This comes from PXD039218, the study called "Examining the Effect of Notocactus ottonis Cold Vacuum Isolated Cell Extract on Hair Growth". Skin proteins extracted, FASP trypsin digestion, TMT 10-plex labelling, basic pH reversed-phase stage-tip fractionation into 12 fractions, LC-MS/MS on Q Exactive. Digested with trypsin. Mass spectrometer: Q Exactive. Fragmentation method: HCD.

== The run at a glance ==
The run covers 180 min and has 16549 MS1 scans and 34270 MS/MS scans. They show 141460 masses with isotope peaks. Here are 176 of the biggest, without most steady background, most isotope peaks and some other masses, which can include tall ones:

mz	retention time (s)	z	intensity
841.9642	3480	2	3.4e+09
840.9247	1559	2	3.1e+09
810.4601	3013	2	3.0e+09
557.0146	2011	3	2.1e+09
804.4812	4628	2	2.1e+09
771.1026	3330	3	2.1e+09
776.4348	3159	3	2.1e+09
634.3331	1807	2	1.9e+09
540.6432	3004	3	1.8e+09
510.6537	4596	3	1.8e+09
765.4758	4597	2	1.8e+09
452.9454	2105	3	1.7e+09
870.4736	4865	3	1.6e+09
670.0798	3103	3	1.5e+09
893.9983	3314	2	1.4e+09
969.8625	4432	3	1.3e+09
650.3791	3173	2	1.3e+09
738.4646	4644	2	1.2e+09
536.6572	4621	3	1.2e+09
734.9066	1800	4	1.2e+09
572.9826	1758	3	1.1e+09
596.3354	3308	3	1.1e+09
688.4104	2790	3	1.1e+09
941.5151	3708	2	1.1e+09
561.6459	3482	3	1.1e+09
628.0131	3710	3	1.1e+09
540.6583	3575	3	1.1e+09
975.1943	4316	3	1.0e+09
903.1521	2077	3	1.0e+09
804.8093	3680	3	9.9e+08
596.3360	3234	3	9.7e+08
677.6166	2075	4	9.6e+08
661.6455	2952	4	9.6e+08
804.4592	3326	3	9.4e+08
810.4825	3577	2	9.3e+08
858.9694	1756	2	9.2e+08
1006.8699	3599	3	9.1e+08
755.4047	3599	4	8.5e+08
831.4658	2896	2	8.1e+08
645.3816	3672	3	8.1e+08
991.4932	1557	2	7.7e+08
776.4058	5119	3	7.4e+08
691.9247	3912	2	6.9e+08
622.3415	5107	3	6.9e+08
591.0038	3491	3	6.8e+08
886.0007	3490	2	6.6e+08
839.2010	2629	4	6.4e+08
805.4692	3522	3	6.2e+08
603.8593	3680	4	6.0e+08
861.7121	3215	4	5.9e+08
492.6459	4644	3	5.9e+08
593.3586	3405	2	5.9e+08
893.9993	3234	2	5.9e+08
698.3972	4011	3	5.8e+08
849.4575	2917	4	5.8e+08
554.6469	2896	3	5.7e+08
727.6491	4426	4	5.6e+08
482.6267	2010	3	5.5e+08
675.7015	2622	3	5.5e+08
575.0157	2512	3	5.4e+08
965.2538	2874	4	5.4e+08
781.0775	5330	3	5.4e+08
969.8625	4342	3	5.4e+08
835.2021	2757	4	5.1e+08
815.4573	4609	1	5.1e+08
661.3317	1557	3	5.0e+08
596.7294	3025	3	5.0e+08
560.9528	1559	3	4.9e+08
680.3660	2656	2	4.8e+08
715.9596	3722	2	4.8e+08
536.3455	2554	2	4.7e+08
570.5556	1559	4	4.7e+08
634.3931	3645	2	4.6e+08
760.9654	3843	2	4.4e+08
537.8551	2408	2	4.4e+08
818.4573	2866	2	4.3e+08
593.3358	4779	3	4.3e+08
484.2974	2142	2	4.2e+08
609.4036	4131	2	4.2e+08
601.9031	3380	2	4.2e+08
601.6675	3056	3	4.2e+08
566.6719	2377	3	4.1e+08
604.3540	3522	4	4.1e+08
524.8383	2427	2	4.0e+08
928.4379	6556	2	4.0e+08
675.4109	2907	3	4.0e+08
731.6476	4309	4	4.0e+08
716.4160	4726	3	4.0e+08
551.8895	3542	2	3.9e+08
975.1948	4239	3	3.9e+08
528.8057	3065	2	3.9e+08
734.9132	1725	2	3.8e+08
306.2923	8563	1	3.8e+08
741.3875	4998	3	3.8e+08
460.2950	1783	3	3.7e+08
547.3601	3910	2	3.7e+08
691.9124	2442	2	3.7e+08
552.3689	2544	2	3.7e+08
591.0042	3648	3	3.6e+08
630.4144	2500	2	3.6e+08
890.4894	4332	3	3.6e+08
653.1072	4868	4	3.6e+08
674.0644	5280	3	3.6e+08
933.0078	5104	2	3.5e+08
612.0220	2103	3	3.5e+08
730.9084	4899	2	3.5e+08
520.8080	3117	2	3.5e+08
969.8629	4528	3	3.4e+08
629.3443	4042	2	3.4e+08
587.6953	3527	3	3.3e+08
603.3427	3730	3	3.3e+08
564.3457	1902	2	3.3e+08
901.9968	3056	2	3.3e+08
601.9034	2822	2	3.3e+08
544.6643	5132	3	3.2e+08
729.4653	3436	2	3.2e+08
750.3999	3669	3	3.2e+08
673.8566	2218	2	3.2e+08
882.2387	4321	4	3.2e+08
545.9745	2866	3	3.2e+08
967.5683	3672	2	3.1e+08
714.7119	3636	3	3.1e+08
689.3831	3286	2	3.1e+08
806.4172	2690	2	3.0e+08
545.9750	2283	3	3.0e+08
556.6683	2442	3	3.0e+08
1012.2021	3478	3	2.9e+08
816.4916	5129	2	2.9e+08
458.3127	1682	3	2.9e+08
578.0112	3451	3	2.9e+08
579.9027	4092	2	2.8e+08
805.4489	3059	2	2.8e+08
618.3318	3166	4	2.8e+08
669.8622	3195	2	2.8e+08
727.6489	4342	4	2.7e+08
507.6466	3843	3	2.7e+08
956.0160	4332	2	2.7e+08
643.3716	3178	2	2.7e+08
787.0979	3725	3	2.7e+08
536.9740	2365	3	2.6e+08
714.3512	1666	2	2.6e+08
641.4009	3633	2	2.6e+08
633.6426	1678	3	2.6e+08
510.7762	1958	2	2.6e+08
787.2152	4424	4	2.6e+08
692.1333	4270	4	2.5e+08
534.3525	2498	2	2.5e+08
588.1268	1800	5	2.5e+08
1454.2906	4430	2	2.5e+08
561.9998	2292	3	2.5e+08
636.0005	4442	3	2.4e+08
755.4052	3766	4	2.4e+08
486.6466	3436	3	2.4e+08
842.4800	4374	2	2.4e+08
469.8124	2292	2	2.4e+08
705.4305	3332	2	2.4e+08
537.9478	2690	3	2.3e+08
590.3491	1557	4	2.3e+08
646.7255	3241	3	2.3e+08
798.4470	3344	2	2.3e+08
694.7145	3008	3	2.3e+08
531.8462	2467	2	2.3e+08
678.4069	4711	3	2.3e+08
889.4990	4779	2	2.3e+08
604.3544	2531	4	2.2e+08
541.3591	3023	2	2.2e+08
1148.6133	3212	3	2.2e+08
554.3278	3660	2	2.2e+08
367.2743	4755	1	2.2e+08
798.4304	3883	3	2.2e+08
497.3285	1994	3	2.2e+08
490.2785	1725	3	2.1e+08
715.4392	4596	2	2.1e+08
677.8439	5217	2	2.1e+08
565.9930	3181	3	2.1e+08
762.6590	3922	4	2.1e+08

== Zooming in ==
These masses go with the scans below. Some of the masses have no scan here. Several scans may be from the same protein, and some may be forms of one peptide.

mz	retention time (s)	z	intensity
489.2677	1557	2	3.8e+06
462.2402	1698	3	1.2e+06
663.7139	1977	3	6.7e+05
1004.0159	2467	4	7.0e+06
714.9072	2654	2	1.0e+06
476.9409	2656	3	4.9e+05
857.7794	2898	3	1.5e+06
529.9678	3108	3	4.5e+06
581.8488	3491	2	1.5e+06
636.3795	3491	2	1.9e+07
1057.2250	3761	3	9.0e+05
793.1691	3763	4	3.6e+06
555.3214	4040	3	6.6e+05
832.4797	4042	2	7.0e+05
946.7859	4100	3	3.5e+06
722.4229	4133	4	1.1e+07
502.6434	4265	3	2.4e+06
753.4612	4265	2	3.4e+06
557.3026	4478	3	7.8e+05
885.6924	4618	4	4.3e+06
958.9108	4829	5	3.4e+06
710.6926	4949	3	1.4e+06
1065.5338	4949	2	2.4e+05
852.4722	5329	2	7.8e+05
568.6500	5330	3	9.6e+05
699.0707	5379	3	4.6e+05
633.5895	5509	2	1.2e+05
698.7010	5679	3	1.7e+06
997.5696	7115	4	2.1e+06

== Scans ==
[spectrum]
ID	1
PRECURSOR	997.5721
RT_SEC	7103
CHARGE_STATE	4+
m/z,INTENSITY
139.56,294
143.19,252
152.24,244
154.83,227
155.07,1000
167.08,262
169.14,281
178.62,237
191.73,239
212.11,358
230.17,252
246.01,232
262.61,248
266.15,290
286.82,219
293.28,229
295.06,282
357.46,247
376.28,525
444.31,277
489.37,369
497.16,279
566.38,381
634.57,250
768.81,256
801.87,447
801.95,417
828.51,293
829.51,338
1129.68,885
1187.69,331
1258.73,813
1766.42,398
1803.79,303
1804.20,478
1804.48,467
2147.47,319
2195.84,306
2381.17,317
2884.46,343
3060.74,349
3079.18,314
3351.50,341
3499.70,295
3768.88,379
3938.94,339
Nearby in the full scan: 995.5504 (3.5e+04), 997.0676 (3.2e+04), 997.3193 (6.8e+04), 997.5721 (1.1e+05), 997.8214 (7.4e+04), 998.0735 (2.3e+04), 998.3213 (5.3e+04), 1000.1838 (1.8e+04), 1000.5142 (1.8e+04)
Candidate peptides:
* [TMT6plex]-LTPSVTPVYAPGFPSVVAPNFSLGVEPNSLQTLK[TMT6plex] as its M+2 isotope | weak
Source protein: Isoform 5 of Dystonin (Dst, Q91ZU6-5, Mus musculus) (or a close relative), if the peptide is right
Peak assignments: 376.28 y1, 489.37 y2, 1129.68 y8, 3060.74 y27, 444.31 b2, 828.51 b6, 1187.69 b9, 1258.73 b10, 230.17 whole tag, 829.51 b6 isotope

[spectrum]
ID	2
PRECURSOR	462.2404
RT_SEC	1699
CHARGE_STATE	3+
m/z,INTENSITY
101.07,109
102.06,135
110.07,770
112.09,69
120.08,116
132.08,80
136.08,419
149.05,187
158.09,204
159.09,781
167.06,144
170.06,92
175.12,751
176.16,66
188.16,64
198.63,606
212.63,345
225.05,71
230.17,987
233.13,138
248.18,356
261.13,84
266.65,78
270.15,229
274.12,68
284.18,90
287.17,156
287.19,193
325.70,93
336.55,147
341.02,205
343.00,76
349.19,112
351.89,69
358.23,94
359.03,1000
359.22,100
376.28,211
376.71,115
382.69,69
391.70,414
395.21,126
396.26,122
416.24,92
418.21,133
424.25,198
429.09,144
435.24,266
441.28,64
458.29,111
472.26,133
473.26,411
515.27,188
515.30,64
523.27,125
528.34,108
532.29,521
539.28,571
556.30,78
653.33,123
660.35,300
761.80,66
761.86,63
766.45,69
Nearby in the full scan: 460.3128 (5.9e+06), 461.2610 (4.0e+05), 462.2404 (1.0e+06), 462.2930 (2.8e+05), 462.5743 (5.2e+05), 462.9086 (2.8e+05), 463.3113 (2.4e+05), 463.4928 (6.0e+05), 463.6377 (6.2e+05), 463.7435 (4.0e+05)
Candidate peptides:
* [TMT6plex]-GHDWGAPPYR | very strong
Source protein: Sushi domain-containing protein 2 (Susd2, Q9DBX3, Mus musculus)
Peak assignments: 175.12 y1, 435.24 y3, 532.29 y4, 266.65 y4++, 660.35 y6, 287.19 b1, 424.25 b2, 212.63 b2++, 539.28 b3, 270.15 b3++, 391.70 b5++, 158.09 y1-NH3, 418.21 y3-NH3, 515.27 y4-NH3, 382.69 b5-H2O++, 396.26 a2, 233.13 PY-CO internal, 261.13 PY internal, 110.07 imm. H, 112.09 imm. R-NH3, 136.08 imm. Y, 159.09 imm. W, 230.17 whole tag

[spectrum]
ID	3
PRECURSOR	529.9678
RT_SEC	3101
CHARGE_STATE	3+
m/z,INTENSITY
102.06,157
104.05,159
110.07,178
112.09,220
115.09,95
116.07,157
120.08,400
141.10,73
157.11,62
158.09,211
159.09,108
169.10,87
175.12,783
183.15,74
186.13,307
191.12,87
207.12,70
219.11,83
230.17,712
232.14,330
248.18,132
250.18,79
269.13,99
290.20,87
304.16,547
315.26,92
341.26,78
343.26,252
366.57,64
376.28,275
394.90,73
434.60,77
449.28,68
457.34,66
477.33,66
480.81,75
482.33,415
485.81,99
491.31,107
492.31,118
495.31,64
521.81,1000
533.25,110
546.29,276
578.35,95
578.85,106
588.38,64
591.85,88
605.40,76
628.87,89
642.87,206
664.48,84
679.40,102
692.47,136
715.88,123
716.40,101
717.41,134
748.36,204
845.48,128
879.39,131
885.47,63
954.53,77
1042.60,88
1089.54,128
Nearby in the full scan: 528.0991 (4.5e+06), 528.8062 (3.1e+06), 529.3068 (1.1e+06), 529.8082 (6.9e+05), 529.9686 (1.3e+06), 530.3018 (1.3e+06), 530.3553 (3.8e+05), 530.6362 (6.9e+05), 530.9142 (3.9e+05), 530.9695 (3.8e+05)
Candidate peptides:
* [TMT6plex]-LRPLMSDLEER | very strong
Source protein: Laminin subunit gamma-2 (Lamc2, Q61092, Mus musculus)
Peak assignments: 175.12 y1, 304.16 y2, 546.29 y4, 748.36 y6, 879.39 y7, 1089.54 y9, 343.26 b1, 250.18 b2++, 1042.60 b7, 521.81 b7++, 578.35 b8++, 642.87 b9++, 157.11 y1-H2O, 158.09 y1-NH3, 482.33 b2-NH3, 290.20 b3-NH3++, 692.47 b4-NH3, 315.26 a1, 102.06 imm. E, 104.05 imm. M, 112.09 imm. R-NH3, 230.17 whole tag, 578.85 b8++ isotope

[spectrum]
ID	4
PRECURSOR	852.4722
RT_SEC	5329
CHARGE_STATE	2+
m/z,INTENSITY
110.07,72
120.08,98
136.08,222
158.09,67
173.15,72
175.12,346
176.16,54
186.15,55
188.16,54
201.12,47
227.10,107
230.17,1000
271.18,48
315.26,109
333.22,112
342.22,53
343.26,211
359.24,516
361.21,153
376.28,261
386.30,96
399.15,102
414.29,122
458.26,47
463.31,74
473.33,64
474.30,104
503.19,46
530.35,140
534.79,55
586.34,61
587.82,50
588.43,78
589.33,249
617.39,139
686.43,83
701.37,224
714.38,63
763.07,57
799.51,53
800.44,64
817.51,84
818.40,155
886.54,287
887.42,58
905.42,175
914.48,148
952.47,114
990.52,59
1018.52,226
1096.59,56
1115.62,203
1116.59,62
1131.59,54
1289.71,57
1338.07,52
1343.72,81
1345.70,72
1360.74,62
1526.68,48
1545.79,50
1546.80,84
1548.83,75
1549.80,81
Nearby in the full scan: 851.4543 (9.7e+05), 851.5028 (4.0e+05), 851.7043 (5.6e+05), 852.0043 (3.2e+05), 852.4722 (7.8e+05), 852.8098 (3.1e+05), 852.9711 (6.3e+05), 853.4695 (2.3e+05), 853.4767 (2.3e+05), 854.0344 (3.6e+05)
Candidate peptides:
* [TMT6plex]-MLDNDSILVDAIR | very strong
Source protein: CCR4-NOT transcription complex subunit 3 (Cnot3, Q8K0V4, Mus musculus)
Peak assignments: 175.12 y1, 359.24 y3, 686.43 y6, 799.51 y7, 886.54 y8, 1115.62 y10, 1343.72 y12, 361.21 b1, 474.30 b2, 589.33 b3, 818.40 b5, 905.42 b6, 1018.52 b7, 1345.70 b10, 158.09 y1-NH3, 271.18 y2-NH3, 342.22 y3-NH3, 887.42 b6-H2O, 333.22 a1, 990.52 a7, 230.17 whole tag

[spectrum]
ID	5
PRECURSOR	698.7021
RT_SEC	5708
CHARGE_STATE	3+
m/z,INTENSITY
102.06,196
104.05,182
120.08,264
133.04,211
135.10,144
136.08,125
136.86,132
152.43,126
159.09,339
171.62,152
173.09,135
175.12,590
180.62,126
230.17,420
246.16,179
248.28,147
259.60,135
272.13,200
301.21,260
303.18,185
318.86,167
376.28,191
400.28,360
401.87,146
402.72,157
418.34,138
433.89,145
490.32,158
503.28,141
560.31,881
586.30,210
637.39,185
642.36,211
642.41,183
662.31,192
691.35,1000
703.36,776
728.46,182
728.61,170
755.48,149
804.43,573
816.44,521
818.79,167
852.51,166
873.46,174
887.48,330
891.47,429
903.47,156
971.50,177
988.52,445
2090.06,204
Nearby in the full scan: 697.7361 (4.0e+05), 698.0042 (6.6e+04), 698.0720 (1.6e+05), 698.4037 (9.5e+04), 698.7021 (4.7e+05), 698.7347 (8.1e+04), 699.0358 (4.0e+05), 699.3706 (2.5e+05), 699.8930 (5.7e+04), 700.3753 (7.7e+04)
Candidate peptides:
* [TMT6plex]-AVC[Carbamidomethyl]MLSNTTAIAEAWAR | very strong
Source protein: Tubulin alpha-1B chain (Tuba1b, P05213, Mus musculus) (or a close relative)
Peak assignments: 175.12 y1, 246.16 y2, 503.28 y4, 703.36 y6, 816.44 y7, 887.48 y8, 988.52 y9, 301.21 b1, 400.28 b2, 560.31 b3, 691.35 b4, 804.43 b5, 891.47 b6, 971.50 y9-NH3, 873.46 b6-H2O, 173.09 TA internal, 272.13 AEA internal, 102.06 imm. E, 104.05 imm. M, 133.04 imm. C(cam), 159.09 imm. W, 230.17 whole tag

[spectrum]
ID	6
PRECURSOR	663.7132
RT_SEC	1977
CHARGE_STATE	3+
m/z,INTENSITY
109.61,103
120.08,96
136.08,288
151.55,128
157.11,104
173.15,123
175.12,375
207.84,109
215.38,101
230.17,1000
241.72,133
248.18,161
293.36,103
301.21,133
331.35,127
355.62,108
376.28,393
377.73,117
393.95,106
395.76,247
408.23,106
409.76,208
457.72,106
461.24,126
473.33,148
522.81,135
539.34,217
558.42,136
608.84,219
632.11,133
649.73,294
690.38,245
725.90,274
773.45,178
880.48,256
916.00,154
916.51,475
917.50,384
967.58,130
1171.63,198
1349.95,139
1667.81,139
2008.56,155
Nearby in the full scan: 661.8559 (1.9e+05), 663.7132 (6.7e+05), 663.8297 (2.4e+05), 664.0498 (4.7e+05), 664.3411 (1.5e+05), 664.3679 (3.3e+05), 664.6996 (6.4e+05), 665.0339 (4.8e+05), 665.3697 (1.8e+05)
Candidate peptides:
* [TMT6plex]-AC[Carbamidomethyl]K[TMT6plex]PETAYAYK[TMT6plex] | very strong
Source protein: Complement C5 (C5, P06684, Mus musculus)
Peak assignments: 376.28 y1, 539.34 y2, 773.45 y4, 1171.63 y8, 301.21 b1, 461.24 b2, 409.76 b3++, 522.81 b5++, 608.84 b7++, 690.38 b8++, 725.90 b9++, 136.08 imm. Y, 230.17 whole tag

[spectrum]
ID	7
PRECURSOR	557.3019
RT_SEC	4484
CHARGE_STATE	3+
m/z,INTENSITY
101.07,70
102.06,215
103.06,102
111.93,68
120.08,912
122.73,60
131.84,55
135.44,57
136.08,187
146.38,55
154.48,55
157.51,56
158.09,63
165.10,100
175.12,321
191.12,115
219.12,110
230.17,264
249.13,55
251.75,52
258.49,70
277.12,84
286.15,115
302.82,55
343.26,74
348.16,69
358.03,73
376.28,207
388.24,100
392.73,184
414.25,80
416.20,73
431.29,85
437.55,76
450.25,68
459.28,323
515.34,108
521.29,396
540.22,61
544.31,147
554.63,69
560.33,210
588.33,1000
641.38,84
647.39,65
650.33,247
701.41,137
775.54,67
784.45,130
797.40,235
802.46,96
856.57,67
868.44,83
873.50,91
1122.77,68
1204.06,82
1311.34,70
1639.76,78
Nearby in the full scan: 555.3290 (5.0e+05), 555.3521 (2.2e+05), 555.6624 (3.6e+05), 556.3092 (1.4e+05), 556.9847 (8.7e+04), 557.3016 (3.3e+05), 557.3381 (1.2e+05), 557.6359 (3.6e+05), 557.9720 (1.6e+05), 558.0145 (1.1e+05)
Candidate peptides:
* [TMT6plex]-TGAELTAFEAFQR | very strong
Source protein: Isoform 5 of Dystonin (Dst, Q91ZU6-5, Mus musculus)
Peak assignments: 175.12 y1, 450.25 y3, 521.29 y4, 650.33 y5, 797.40 y6, 868.44 y7, 388.24 b2, 459.28 b3, 588.33 b4, 701.41 b5, 802.46 b6, 873.50 b7, 158.09 y1-NH3, 286.15 y2-NH3, 784.45 b6-H2O, 431.29 a3, 560.33 a4, 191.12 AF-CO internal, 219.12 AF internal, 249.13 FE-CO internal, 277.12 FE internal, 348.16 AFE internal, 101.07 imm. Q, 102.06 imm. E, 120.08 imm. F, 230.17 whole tag

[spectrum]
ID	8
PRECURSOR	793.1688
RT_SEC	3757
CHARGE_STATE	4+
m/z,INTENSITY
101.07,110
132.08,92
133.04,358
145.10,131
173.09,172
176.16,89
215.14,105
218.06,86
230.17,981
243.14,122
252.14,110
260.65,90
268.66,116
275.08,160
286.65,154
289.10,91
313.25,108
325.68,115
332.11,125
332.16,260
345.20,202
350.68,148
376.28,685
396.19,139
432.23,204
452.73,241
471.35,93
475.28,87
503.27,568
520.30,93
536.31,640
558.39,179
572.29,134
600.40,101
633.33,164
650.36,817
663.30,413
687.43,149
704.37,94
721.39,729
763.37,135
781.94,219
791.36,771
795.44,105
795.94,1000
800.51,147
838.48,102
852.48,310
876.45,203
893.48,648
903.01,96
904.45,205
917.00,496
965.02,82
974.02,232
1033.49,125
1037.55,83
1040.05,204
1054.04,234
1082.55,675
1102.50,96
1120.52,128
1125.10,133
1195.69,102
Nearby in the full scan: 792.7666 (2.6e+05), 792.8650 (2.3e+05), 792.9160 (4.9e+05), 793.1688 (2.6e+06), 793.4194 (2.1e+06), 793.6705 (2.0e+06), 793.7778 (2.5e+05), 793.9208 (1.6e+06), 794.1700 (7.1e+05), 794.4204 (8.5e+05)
Candidate peptides:
* [TMT6plex]-DSAC[Carbamidomethyl]QLESLK[TMT6plex]LENC[Carbamidomethyl]GITAANC[Carbamidomethyl]K[TMT6plex] | very strong
Source protein: Ribonuclease inhibitor (Rnh1, Q91VI7, Mus musculus)
Peak assignments: 376.28 y1, 536.31 y2, 268.66 y2++, 650.36 y3, 325.68 y3++, 721.39 y4, 893.48 y6, 345.20 b1, 432.23 b2, 503.27 b3, 663.30 b4, 791.36 b5, 904.45 b6, 1033.49 b7, 1120.52 b8, 795.94 b10++, 852.48 b11++, 917.00 b12++, 974.02 b13++, 1054.04 b14++, 1082.55 b15++, 633.33 y3-NH3, 704.37 y4-NH3, 876.45 y6-NH3, 1125.10 y16-NH3++, 965.02 b13-H2O++, 475.28 a3, 763.37 a5, 145.10 TA-CO internal, 173.09 TA internal, 215.14 IT internal, 218.06 C[Carbamidomethyl]G internal, 243.14 LE internal, 275.08 NC[Carbamidomethyl] internal, 289.10 C[Carbamidomethyl]Q internal, 332.11 NC[Carbamidomethyl]G internal, 471.35 LK[TMT6plex] internal, 558.39 SLK[TMT6plex] internal, 600.40 K[TMT6plex]LE internal, 687.43 ESLK[TMT6plex] internal, 101.07 imm. Q, 133.04 imm. C(cam), 230.17 whole tag

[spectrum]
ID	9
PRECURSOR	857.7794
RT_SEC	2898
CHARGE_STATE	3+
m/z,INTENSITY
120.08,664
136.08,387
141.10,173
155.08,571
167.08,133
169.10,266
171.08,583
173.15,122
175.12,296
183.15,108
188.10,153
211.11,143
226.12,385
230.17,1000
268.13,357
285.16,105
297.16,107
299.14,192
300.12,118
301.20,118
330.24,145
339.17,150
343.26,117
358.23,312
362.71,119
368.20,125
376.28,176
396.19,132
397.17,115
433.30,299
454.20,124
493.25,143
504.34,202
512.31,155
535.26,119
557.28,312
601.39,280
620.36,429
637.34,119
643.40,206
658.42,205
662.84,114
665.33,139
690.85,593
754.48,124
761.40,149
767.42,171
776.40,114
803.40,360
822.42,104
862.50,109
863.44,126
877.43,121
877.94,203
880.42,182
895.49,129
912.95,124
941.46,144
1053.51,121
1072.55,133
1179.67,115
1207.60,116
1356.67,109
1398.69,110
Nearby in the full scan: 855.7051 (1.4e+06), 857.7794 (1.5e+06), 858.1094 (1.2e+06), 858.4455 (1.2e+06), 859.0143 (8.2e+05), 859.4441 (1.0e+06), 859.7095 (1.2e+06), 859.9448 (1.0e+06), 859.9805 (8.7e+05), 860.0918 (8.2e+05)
Candidate peptides:
* [TMT6plex]-QFC[Carbamidomethyl]TNPNSVDK[TMT6plex]SDAVFQR | strong
Source protein: Ferroxidase HEPHL1 (Hephl1, Q3V1H3, Mus musculus)
Peak assignments: 175.12 y1, 620.36 y5, 368.20 y6++, 822.42 y7, 1179.67 y8, 358.23 b1, 665.33 b3, 880.42 b5, 330.24 a1, 637.34 a3, 120.08 imm. F, 230.17 whole tag

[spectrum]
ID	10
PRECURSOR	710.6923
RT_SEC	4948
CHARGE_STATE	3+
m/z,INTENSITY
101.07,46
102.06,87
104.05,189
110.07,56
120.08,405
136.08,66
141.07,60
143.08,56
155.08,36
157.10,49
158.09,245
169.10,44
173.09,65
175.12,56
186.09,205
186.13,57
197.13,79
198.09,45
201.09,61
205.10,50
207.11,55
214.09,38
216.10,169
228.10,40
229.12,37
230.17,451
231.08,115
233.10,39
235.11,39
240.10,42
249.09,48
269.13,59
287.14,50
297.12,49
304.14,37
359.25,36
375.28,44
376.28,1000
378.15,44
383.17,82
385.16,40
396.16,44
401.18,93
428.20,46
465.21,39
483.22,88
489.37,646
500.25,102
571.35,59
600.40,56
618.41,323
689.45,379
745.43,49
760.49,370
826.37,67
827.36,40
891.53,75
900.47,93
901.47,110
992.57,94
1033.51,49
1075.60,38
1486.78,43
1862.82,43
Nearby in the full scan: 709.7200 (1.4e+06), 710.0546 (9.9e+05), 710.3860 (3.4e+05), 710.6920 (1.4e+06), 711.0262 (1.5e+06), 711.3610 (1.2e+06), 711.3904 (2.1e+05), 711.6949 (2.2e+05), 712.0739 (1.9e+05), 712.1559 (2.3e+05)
Candidate peptides:
* NATNVEQSFM[Oxidation]TMAAEIK[TMT6plex] | very strong
Source protein: Ras-related protein Rab-1A (Rab1a, P62821, Mus musculus)
Peak assignments: 376.28 y1, 489.37 y2, 618.41 y3, 689.45 y4, 760.49 y5, 891.53 y6, 992.57 y7, 186.09 b2, 287.14 b3, 401.18 b4, 500.25 b5, 359.25 y1-NH3, 600.40 y3-H2O, 269.13 b3-H2O, 383.17 b4-H2O, 483.22 b5-NH3, 826.37 b8-H2O, 827.36 b8-NH3, 158.09 a2, 143.08 AA internal, 155.08 AT-H2O internal, 173.09 AT internal, 198.09 TN-H2O internal, 201.09 AE internal, 205.10 TM-CO internal, 207.11 SF-CO internal, 216.10 TN internal, 229.12 VE internal, 231.08 M[Oxidation]T-H2O internal, 233.10 TM internal, 235.11 SF internal, 249.09 M[Oxidation]T internal, 304.14 TMA internal, 378.15 FM[Oxidation]T-H2O internal, 396.16 FM[Oxidation]T internal, 101.07 imm. Q, 102.06 imm. E, 104.05 imm. M, 120.08 imm. F, 230.17 whole tag

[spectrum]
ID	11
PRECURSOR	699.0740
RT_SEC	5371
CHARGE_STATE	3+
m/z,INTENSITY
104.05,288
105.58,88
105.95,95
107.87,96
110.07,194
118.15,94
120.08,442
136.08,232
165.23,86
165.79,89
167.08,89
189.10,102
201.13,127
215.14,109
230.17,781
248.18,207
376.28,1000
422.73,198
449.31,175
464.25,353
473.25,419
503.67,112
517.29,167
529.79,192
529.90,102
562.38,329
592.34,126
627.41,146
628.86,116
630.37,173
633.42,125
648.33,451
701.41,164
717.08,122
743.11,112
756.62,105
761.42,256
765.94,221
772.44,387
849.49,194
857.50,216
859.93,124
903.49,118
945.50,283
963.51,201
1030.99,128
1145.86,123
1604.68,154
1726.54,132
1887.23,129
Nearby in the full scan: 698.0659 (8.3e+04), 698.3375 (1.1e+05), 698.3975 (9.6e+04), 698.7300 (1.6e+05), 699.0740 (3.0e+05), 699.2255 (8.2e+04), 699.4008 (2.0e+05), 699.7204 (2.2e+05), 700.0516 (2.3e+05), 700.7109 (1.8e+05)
Candidate peptides:
* [TMT6plex]-ASEMITTLAVESASVK[TMT6plex] | strong
Source protein: A-kinase anchor protein 12 (Akap12, Q9WTQ5, Mus musculus)
Peak assignments: 376.28 y1, 562.38 y3, 633.42 y4, 849.49 y6, 517.29 b3, 648.33 b4, 761.42 b5, 963.51 b7, 945.50 b7-H2O, 104.05 imm. M, 230.17 whole tag

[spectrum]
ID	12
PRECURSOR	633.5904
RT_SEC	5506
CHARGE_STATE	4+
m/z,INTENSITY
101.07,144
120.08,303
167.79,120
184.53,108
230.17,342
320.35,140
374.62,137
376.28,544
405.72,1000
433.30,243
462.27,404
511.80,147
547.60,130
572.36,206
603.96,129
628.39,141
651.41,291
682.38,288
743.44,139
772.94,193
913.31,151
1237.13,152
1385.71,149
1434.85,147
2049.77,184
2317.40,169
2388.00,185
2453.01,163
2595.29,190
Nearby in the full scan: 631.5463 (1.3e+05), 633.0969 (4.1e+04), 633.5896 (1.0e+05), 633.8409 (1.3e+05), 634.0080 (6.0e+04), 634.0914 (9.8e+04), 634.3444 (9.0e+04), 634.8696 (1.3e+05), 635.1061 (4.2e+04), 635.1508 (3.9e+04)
Candidate peptides: no peptide assigned

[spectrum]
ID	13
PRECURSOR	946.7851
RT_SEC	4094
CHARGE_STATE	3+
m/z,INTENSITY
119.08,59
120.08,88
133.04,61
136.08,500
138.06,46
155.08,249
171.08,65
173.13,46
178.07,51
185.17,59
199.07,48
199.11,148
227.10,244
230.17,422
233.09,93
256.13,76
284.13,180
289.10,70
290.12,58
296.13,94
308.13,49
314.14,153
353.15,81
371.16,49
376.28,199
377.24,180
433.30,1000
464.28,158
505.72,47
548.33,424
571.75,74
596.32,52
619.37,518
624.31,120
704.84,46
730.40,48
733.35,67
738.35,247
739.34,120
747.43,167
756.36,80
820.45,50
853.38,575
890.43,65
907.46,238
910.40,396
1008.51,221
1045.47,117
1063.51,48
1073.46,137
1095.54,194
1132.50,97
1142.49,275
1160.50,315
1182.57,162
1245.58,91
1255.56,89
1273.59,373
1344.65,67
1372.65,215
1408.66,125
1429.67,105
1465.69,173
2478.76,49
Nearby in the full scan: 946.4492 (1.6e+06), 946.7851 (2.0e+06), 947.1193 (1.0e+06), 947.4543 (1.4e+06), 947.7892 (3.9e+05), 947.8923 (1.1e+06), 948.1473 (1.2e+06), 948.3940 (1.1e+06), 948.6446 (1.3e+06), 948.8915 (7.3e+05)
Candidate peptides:
* [TMT6plex]-FSC[Carbamidomethyl]NN[Deamidated]GYSLVGPESSTC[Carbamidomethyl]QADGK[TMT6plex] as its M+1 isotope | strong
Source protein: Sushi domain-containing protein 2 (Susd2, Q9DBX3, Mus musculus)
Peak assignments: 376.28 y1, 433.30 y2, 548.33 y3, 619.37 y4, 747.43 y5, 907.46 y6, 1008.51 y7, 1095.54 y8, 1182.57 y9, 704.84 y11++, 1465.69 y12, 733.35 y12++, 377.24 b1, 464.28 b2, 624.31 b3, 738.35 b4, 853.38 b5, 910.40 b6, 1073.46 b7, 1160.50 b8, 1273.59 b9, 1372.65 b10, 1429.67 b11, 730.40 y5-NH3, 890.43 y6-NH3, 1142.49 b8-H2O, 1255.56 b9-H2O, 596.32 a3, 1045.47 a7, 1132.50 a8, 155.08 GP internal, 199.11 PE-CO internal, 227.10 PE internal, 284.13 GPE internal, 289.10 C[Carbamidomethyl]Q internal, 290.12 GYS-H2O internal, 296.13 PES-H2O internal, 308.13 GYS internal, 314.14 PES internal, 371.16 GPES internal, 120.08 imm. F, 133.04 imm. C(cam), 136.08 imm. Y, 230.17 whole tag

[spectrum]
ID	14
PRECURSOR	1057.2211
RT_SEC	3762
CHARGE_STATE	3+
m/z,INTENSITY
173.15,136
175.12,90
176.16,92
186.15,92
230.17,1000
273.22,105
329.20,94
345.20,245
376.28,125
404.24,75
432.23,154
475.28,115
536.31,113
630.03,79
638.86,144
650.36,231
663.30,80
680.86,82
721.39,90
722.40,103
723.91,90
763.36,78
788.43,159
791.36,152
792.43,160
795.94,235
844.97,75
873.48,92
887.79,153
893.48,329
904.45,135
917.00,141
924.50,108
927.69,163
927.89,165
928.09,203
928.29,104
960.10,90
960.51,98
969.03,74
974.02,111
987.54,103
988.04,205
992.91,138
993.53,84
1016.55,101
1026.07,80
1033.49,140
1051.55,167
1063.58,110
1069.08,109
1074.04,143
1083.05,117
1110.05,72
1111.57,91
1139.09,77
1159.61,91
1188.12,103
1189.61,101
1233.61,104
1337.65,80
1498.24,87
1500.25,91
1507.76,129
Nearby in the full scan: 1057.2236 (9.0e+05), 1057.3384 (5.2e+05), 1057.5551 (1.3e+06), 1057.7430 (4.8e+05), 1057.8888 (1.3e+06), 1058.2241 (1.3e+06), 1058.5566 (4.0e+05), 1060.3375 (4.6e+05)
The same neutral mass as scan 8, in a different charge state and at about the same time. Recurring here: scan 8's b10++, b12++, b13++, y1, y2, y3, y4 and y6.
Candidate peptides:
* [TMT6plex]-DSAC[Carbamidomethyl]QLESLK[TMT6plex]LENC[Carbamidomethyl]GITAANC[Carbamidomethyl]K[TMT6plex] | very strong
Source protein: Ribonuclease inhibitor (Rnh1, Q91VI7, Mus musculus)
Peak assignments: 376.28 y1, 536.31 y2, 650.36 y3, 721.39 y4, 792.43 y5, 893.48 y6, 1063.58 y8, 1337.65 y10, 969.03 y13++, 1069.08 y15++, 345.20 b1, 432.23 b2, 663.30 b4, 791.36 b5, 904.45 b6, 1033.49 b7, 1233.61 b9, 795.94 b10++, 917.00 b12++, 974.02 b13++, 1139.09 b16++, 1189.61 b17++, 960.51 y13-NH3++, 1016.55 y14-H2O++, 1074.04 b15-NH3++, 404.24 a2, 475.28 a3, 763.36 a5, 1051.55 precursor-NH3+++, 230.17 whole tag

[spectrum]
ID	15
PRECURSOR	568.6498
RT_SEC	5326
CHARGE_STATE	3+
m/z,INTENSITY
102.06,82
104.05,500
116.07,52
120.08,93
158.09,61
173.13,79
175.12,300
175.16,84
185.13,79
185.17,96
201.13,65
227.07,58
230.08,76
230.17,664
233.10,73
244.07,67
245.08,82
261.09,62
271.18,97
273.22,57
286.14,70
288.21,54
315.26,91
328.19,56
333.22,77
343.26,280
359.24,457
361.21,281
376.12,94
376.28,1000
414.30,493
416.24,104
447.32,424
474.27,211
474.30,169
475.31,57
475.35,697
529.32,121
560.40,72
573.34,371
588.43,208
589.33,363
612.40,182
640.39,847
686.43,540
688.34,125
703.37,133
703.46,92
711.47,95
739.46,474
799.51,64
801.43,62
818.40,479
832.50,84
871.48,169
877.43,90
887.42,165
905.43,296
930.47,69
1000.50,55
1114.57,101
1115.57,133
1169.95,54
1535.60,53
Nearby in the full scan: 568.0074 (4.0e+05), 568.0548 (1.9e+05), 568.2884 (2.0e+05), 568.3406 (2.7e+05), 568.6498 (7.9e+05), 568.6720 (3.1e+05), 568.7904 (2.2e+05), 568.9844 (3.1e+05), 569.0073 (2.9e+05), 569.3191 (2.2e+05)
The same neutral mass as scan 4, at another charge and at about the same time. Shared peaks include that scan's b2, b3, b5, b6, y1, y3, y6 and y7.
Candidate peptides:
* [TMT6plex]-MLDNDSILVDAIR | very strong
Source protein: CCR4-NOT transcription complex subunit 3 (Cnot3, Q8K0V4, Mus musculus)
Peak assignments: 175.12 y1, 288.21 y2, 359.24 y3, 474.27 y4, 573.34 y5, 686.43 y6, 799.51 y7, 361.21 b1, 474.30 b2, 589.33 b3, 703.37 b4, 818.40 b5, 905.43 b6, 158.09 y1-NH3, 271.18 y2-NH3, 887.42 b6-H2O, 1000.50 b7-H2O, 1114.57 b8-NH3, 333.22 a1, 877.43 a6, 286.14 VDA internal, 328.19 LVD internal, 104.05 imm. M, 230.17 whole tag, 1115.57 b8-NH3 isotope

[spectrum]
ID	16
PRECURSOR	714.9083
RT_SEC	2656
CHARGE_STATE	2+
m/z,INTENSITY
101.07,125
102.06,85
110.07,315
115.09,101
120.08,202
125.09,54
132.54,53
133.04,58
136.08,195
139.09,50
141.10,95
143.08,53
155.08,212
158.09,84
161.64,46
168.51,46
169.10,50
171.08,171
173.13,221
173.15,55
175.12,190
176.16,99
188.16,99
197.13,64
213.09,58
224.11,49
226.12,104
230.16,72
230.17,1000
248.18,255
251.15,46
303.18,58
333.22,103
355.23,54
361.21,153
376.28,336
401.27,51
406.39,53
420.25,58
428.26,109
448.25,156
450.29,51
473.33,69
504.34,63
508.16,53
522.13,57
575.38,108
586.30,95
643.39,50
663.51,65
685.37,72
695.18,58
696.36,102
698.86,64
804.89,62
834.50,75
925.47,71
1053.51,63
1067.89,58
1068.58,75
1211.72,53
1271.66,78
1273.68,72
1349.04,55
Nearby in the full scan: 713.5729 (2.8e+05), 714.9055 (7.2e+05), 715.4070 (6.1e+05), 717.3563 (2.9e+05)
Candidate peptides:
* [TMT6plex]-MSFTSAAQK[TMT6plex] | very strong
Source protein: Isoform 5 of Dystonin (Dst, Q91ZU6-5, Mus musculus)
Peak assignments: 376.28 y1, 504.34 y2, 575.38 y3, 834.50 y6, 1068.58 y8, 361.21 b1, 448.25 b2, 696.36 b4, 925.47 b7, 333.22 a1, 420.25 a2, 101.07 imm. Q, 120.08 imm. F, 230.17 whole tag

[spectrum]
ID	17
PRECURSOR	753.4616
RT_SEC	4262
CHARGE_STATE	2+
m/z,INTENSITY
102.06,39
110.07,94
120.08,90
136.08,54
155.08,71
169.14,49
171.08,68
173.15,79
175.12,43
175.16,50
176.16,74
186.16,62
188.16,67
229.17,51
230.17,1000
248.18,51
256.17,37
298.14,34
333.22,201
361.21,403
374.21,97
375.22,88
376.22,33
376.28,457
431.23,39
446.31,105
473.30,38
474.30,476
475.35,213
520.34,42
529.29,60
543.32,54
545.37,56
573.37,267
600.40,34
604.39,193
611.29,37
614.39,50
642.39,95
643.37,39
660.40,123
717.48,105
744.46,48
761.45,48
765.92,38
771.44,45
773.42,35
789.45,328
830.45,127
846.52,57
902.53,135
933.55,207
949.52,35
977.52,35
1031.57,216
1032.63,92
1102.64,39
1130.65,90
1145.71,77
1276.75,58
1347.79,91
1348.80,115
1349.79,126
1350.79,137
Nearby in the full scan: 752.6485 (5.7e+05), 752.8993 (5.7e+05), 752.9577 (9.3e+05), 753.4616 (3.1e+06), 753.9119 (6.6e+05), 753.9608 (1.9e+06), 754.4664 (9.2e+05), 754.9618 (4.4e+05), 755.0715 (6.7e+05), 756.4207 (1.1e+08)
Candidate peptides:
* [TMT6plex]-MLVSEIEVK[TMT6plex] | very strong
Source protein: Isoform 5 of Dystonin (Dst, Q91ZU6-5, Mus musculus) (or a close relative)
Peak assignments: 376.28 y1, 475.35 y2, 604.39 y3, 717.48 y4, 846.52 y5, 933.55 y6, 1032.63 y7, 1145.71 y8, 361.21 b1, 474.30 b2, 573.37 b3, 660.40 b4, 789.45 b5, 902.53 b6, 1031.57 b7, 1130.65 b8, 642.39 b4-H2O, 771.44 b5-H2O, 333.22 a1, 446.31 a2, 545.37 a3, 761.45 a5, 1102.64 a8, 744.46 precursor-H2O++, 102.06 imm. E, 230.17 whole tag

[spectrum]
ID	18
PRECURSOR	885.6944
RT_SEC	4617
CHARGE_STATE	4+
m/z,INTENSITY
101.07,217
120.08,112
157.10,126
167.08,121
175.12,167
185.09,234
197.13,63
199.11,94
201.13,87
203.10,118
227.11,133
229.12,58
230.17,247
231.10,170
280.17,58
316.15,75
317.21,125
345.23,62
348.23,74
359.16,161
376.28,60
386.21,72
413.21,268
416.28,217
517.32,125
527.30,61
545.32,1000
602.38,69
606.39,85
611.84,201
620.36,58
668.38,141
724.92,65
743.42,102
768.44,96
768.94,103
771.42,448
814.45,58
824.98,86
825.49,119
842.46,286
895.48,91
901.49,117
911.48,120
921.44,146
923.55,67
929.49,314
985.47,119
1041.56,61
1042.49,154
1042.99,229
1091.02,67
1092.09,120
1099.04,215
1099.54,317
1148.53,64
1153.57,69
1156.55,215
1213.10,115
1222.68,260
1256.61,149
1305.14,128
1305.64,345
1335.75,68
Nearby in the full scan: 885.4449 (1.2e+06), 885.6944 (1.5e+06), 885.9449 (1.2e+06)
Candidate peptides:
* [TMT6plex]-SVEPEASPSLDLNQAC[Carbamidomethyl]SVRDEEFQFQGLR as its M+2 isotope | very strong
Source protein: Isoform 5 of Dystonin (Dst, Q91ZU6-5, Mus musculus)
Peak assignments: 175.12 y1, 345.23 y3, 620.36 y5, 895.48 y7, 1153.57 y9, 921.44 y15++, 985.47 y16++, 1042.49 y17++, 1099.04 y18++, 1156.55 y19++, 1213.10 y20++, 1256.61 y21++, 1305.14 y22++, 317.21 b1, 416.28 b2, 545.32 b3, 771.42 b5, 842.46 b6, 929.49 b7, 527.30 b3-H2O, 911.48 b7-H2O, 517.32 a3, 743.42 a5, 814.45 a6, 901.49 a7, 157.10 SP-CO internal, 167.08 SP-H2O internal, 185.09 SP internal, 199.11 EP-CO internal, 201.13 SL internal, 227.11 EP internal, 229.12 VE internal, 316.15 SLD internal, 413.21 PSLD internal, 101.07 imm. Q, 120.08 imm. F, 230.17 whole tag, 1042.99 y17++ isotope, 1099.54 y18++ isotope, 1305.64 y22++ isotope

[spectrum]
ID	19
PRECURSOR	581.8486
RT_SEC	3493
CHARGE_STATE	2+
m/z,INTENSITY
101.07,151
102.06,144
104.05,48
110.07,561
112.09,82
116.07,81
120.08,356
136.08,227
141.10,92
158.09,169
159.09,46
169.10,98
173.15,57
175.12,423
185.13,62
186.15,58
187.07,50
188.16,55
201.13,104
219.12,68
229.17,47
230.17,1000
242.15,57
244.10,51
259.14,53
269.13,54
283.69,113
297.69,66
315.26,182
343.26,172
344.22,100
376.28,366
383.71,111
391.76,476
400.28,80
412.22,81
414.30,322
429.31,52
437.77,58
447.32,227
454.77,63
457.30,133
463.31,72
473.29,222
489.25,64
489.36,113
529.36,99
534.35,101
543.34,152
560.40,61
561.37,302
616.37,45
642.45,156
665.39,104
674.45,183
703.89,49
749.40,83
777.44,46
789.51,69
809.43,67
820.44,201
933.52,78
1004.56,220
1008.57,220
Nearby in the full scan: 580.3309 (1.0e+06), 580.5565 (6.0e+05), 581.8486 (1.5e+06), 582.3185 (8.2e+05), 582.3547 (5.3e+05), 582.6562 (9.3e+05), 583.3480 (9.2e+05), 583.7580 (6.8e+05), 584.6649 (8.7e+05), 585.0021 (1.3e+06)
Candidate peptides:
* [TMT6plex]-IAFLQGER | strong
Source protein: Striatin-3 (Strn3, Q9ERG2, Mus musculus) (or a close relative)
Peak assignments: 175.12 y1, 489.25 y4, 749.40 y6, 820.44 y7, 343.26 b1, 414.30 b2, 561.37 b3, 674.45 b4, 158.09 y1-NH3, 315.26 a1, 101.07 imm. Q, 102.06 imm. E, 112.09 imm. R-NH3, 120.08 imm. F, 230.17 whole tag

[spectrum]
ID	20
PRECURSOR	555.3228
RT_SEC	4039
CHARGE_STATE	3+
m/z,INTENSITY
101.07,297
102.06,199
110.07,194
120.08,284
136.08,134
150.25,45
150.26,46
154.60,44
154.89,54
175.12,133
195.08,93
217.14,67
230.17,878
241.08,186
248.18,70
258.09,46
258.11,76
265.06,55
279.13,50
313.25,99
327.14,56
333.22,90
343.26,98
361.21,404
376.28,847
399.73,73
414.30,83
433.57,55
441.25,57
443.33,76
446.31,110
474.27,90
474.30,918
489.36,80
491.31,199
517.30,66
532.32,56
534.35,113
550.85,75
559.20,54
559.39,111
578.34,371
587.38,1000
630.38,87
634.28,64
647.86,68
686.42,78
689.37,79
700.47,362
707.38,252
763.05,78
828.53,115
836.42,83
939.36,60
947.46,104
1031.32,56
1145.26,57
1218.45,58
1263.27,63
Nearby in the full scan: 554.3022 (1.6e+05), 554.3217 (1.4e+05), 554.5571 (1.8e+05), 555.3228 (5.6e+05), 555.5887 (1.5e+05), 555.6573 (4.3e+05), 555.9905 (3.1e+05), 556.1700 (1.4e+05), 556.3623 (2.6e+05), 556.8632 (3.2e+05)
Candidate peptides:
* [TMT6plex]-MILLQEESDK[TMT6plex] | very strong
Source protein: Isoform 5 of Dystonin (Dst, Q91ZU6-5, Mus musculus)
Peak assignments: 376.28 y1, 491.31 y2, 578.34 y3, 707.38 y4, 836.42 y5, 361.21 b1, 474.30 b2, 587.38 b3, 700.47 b4, 828.53 b5, 689.37 y4-H2O, 947.46 y6-NH3, 333.22 a1, 446.31 a2, 559.39 a3, 258.11 QE internal, 101.07 imm. Q, 102.06 imm. E, 230.17 whole tag

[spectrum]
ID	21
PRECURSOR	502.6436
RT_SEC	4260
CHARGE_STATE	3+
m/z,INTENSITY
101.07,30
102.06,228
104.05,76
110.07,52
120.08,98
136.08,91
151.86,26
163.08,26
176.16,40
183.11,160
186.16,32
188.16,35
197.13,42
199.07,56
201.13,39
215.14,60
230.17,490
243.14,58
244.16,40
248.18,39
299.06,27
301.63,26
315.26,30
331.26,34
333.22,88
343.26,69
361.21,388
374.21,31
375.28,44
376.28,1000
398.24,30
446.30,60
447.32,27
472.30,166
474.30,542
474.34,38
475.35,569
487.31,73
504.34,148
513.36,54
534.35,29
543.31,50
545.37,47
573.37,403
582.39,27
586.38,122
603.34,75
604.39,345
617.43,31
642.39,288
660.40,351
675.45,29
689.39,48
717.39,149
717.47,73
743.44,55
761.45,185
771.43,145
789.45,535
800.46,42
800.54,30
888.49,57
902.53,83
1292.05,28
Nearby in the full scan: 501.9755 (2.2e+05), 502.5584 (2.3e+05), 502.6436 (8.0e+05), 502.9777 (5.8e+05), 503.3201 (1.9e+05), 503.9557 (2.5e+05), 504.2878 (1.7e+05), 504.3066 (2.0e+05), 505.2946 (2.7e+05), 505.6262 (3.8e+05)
The same neutral mass as scan 17, at another charge and at about the same time. Recurring here: scan 17's b3, b4, b5, b6, y1, y2, y3 and y4.
Candidate peptides:
* [TMT6plex]-MLVSEIEVK[TMT6plex] | very strong
Source protein: Isoform 5 of Dystonin (Dst, Q91ZU6-5, Mus musculus) (or a close relative)
Peak assignments: 376.28 y1, 475.35 y2, 604.39 y3, 717.47 y4, 361.21 b1, 474.30 b2, 573.37 b3, 660.40 b4, 789.45 b5, 902.53 b6, 586.38 y3-H2O, 642.39 b4-H2O, 771.43 b5-H2O, 333.22 a1, 446.30 a2, 545.37 a3, 761.45 a5, 215.14 EI-CO internal, 243.14 EI internal, 102.06 imm. E, 104.05 imm. M, 230.17 whole tag

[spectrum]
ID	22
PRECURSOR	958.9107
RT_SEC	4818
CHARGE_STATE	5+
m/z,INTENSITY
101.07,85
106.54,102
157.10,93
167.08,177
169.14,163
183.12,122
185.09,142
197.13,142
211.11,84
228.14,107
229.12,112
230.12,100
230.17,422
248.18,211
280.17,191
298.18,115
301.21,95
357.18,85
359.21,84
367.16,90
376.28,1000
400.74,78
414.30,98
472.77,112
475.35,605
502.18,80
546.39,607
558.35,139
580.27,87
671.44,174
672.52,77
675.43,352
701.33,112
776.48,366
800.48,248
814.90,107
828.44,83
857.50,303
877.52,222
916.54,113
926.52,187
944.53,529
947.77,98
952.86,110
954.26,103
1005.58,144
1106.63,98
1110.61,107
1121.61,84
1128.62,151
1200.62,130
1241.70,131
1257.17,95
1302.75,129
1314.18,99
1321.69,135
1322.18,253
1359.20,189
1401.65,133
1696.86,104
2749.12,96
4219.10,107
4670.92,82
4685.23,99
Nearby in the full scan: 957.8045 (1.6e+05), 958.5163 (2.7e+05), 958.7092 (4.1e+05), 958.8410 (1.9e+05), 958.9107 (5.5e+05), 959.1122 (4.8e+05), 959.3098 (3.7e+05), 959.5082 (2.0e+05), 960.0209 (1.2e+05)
Candidate peptides:
* [TMT6plex]-ALGSLEGSPSLPDQDK[TMT6plex]ADC[Carbamidomethyl]IEVQVQSSDTPVTQTTEAVK[TMT6plex] as its M+2 isotope | strong
Source protein: A-kinase anchor protein 12 (Akap12, Q9WTQ5, Mus musculus)
Peak assignments: 376.28 y1, 475.35 y2, 546.39 y3, 675.43 y4, 776.48 y5, 877.52 y6, 1005.58 y7, 1106.63 y8, 1302.75 y10, 301.21 b1, 414.30 b2, 558.35 b4, 671.44 b5, 800.48 b6, 857.50 b7, 944.53 b8, 1128.62 b10, 1241.70 b11, 1696.86 b15, 1200.62 b19++, 1257.17 b20++, 1321.69 b21++, 1359.20 y23-H2O++, 926.52 b8-H2O, 1110.61 b10-H2O, 916.54 a8, 157.10 SP-CO internal, 167.08 SP-H2O internal, 169.14 PV-CO internal, 185.09 SP internal, 197.13 PV internal, 211.11 EV-H2O internal, 228.14 VQ internal, 229.12 EV internal, 230.12 TQ internal, 280.17 PSL-H2O internal, 298.18 PSL internal, 357.18 EVQ internal, 101.07 imm. Q, 230.17 whole tag, 1322.18 b21++ isotope

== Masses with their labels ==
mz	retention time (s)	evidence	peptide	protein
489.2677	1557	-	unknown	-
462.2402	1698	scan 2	[TMT6plex]-GHDWGAPPYR	Susd2
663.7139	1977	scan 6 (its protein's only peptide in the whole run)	[TMT6plex]-AC[Carbamidomethyl]K[TMT6plex]PETAYAYK[TMT6plex]	C5 (rests on one peptide)
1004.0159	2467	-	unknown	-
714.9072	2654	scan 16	[TMT6plex]-MSFTSAAQK[TMT6plex]	Dst
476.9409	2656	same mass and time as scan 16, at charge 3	[TMT6plex]-MSFTSAAQK[TMT6plex]	Dst
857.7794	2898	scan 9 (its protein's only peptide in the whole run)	[TMT6plex]-QFC[Carbamidomethyl]TNPNSVDK[TMT6plex]SDAVFQR	Hephl1 (rests on one peptide)
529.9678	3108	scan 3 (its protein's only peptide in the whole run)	[TMT6plex]-LRPLMSDLEER	Lamc2 (rests on one peptide)
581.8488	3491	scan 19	[TMT6plex]-IAFLQGER	Strn3 (or a close relative)
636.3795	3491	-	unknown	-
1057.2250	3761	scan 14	[TMT6plex]-DSAC[Carbamidomethyl]QLESLK[TMT6plex]LENC[Carbamidomethyl]GITAANC[Carbamidomethyl]K[TMT6plex]	Rnh1
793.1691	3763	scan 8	[TMT6plex]-DSAC[Carbamidomethyl]QLESLK[TMT6plex]LENC[Carbamidomethyl]GITAANC[Carbamidomethyl]K[TMT6plex]	Rnh1
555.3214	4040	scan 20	[TMT6plex]-MILLQEESDK[TMT6plex]	Dst
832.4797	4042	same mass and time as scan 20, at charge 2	[TMT6plex]-MILLQEESDK[TMT6plex]	Dst
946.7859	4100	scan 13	[TMT6plex]-FSC[Carbamidomethyl]NN[Deamidated]GYSLVGPESSTC[Carbamidomethyl]QADGK[TMT6plex] as its M+1 isotope	Susd2
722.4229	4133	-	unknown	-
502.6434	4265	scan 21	[TMT6plex]-MLVSEIEVK[TMT6plex]	Dst (or a close relative)
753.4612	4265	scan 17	[TMT6plex]-MLVSEIEVK[TMT6plex]	Dst (or a close relative)
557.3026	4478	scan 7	[TMT6plex]-TGAELTAFEAFQR	Dst
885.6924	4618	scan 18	[TMT6plex]-SVEPEASPSLDLNQAC[Carbamidomethyl]SVRDEEFQFQGLR as its M+2 isotope	Dst
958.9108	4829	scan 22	[TMT6plex]-ALGSLEGSPSLPDQDK[TMT6plex]ADC[Carbamidomethyl]IEVQVQSSDTPVTQTTEAVK[TMT6plex] as its M+2 isotope	Akap12
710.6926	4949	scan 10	NATNVEQSFM[Oxidation]TMAAEIK[TMT6plex]	Rab1a
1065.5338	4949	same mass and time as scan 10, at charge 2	NATNVEQSFM[Oxidation]TMAAEIK[TMT6plex]	Rab1a
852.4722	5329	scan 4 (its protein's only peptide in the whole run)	[TMT6plex]-MLDNDSILVDAIR	Cnot3 (rests on one peptide)
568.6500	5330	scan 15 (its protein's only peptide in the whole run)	[TMT6plex]-MLDNDSILVDAIR	Cnot3 (rests on one peptide)
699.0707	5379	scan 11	[TMT6plex]-ASEMITTLAVESASVK[TMT6plex]	Akap12
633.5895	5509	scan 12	unknown	-
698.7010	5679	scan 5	[TMT6plex]-AVC[Carbamidomethyl]MLSNTTAIAEAWAR	Tuba1b (or a close relative)
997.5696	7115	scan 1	[TMT6plex]-LTPSVTPVYAPGFPSVVAPNFSLGVEPNSLQTLK[TMT6plex] as its M+2 isotope (uncertain)	Dst (or a close relative), if the peptide is right

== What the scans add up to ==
- Scans 2 and 13: 2 peptides of Sushi domain-containing protein 2 (Susd2, Q9DBX3, Mus musculus). These scans cover residues 386-395 and 746-767 of its 820 residues.
- Scans 7, 16, 17, 18, 20 and 21: 5 peptides of Isoform 5 of Dystonin (Dst, Q91ZU6-5, Mus musculus). These scans cover residues 1009-1017, 1727-1736, 2054-2082, 2140-2148 and 2335-2347 of its 2639 residues. 1 of the peptides could also come from a close relative. Scan 1 may belong here too.
- Scans 11 and 22: 2 peptides of A-kinase anchor protein 12 (Akap12, Q9WTQ5, Mus musculus). These scans cover residues 1348-1386 and 1589-1604 of its 1684 residues.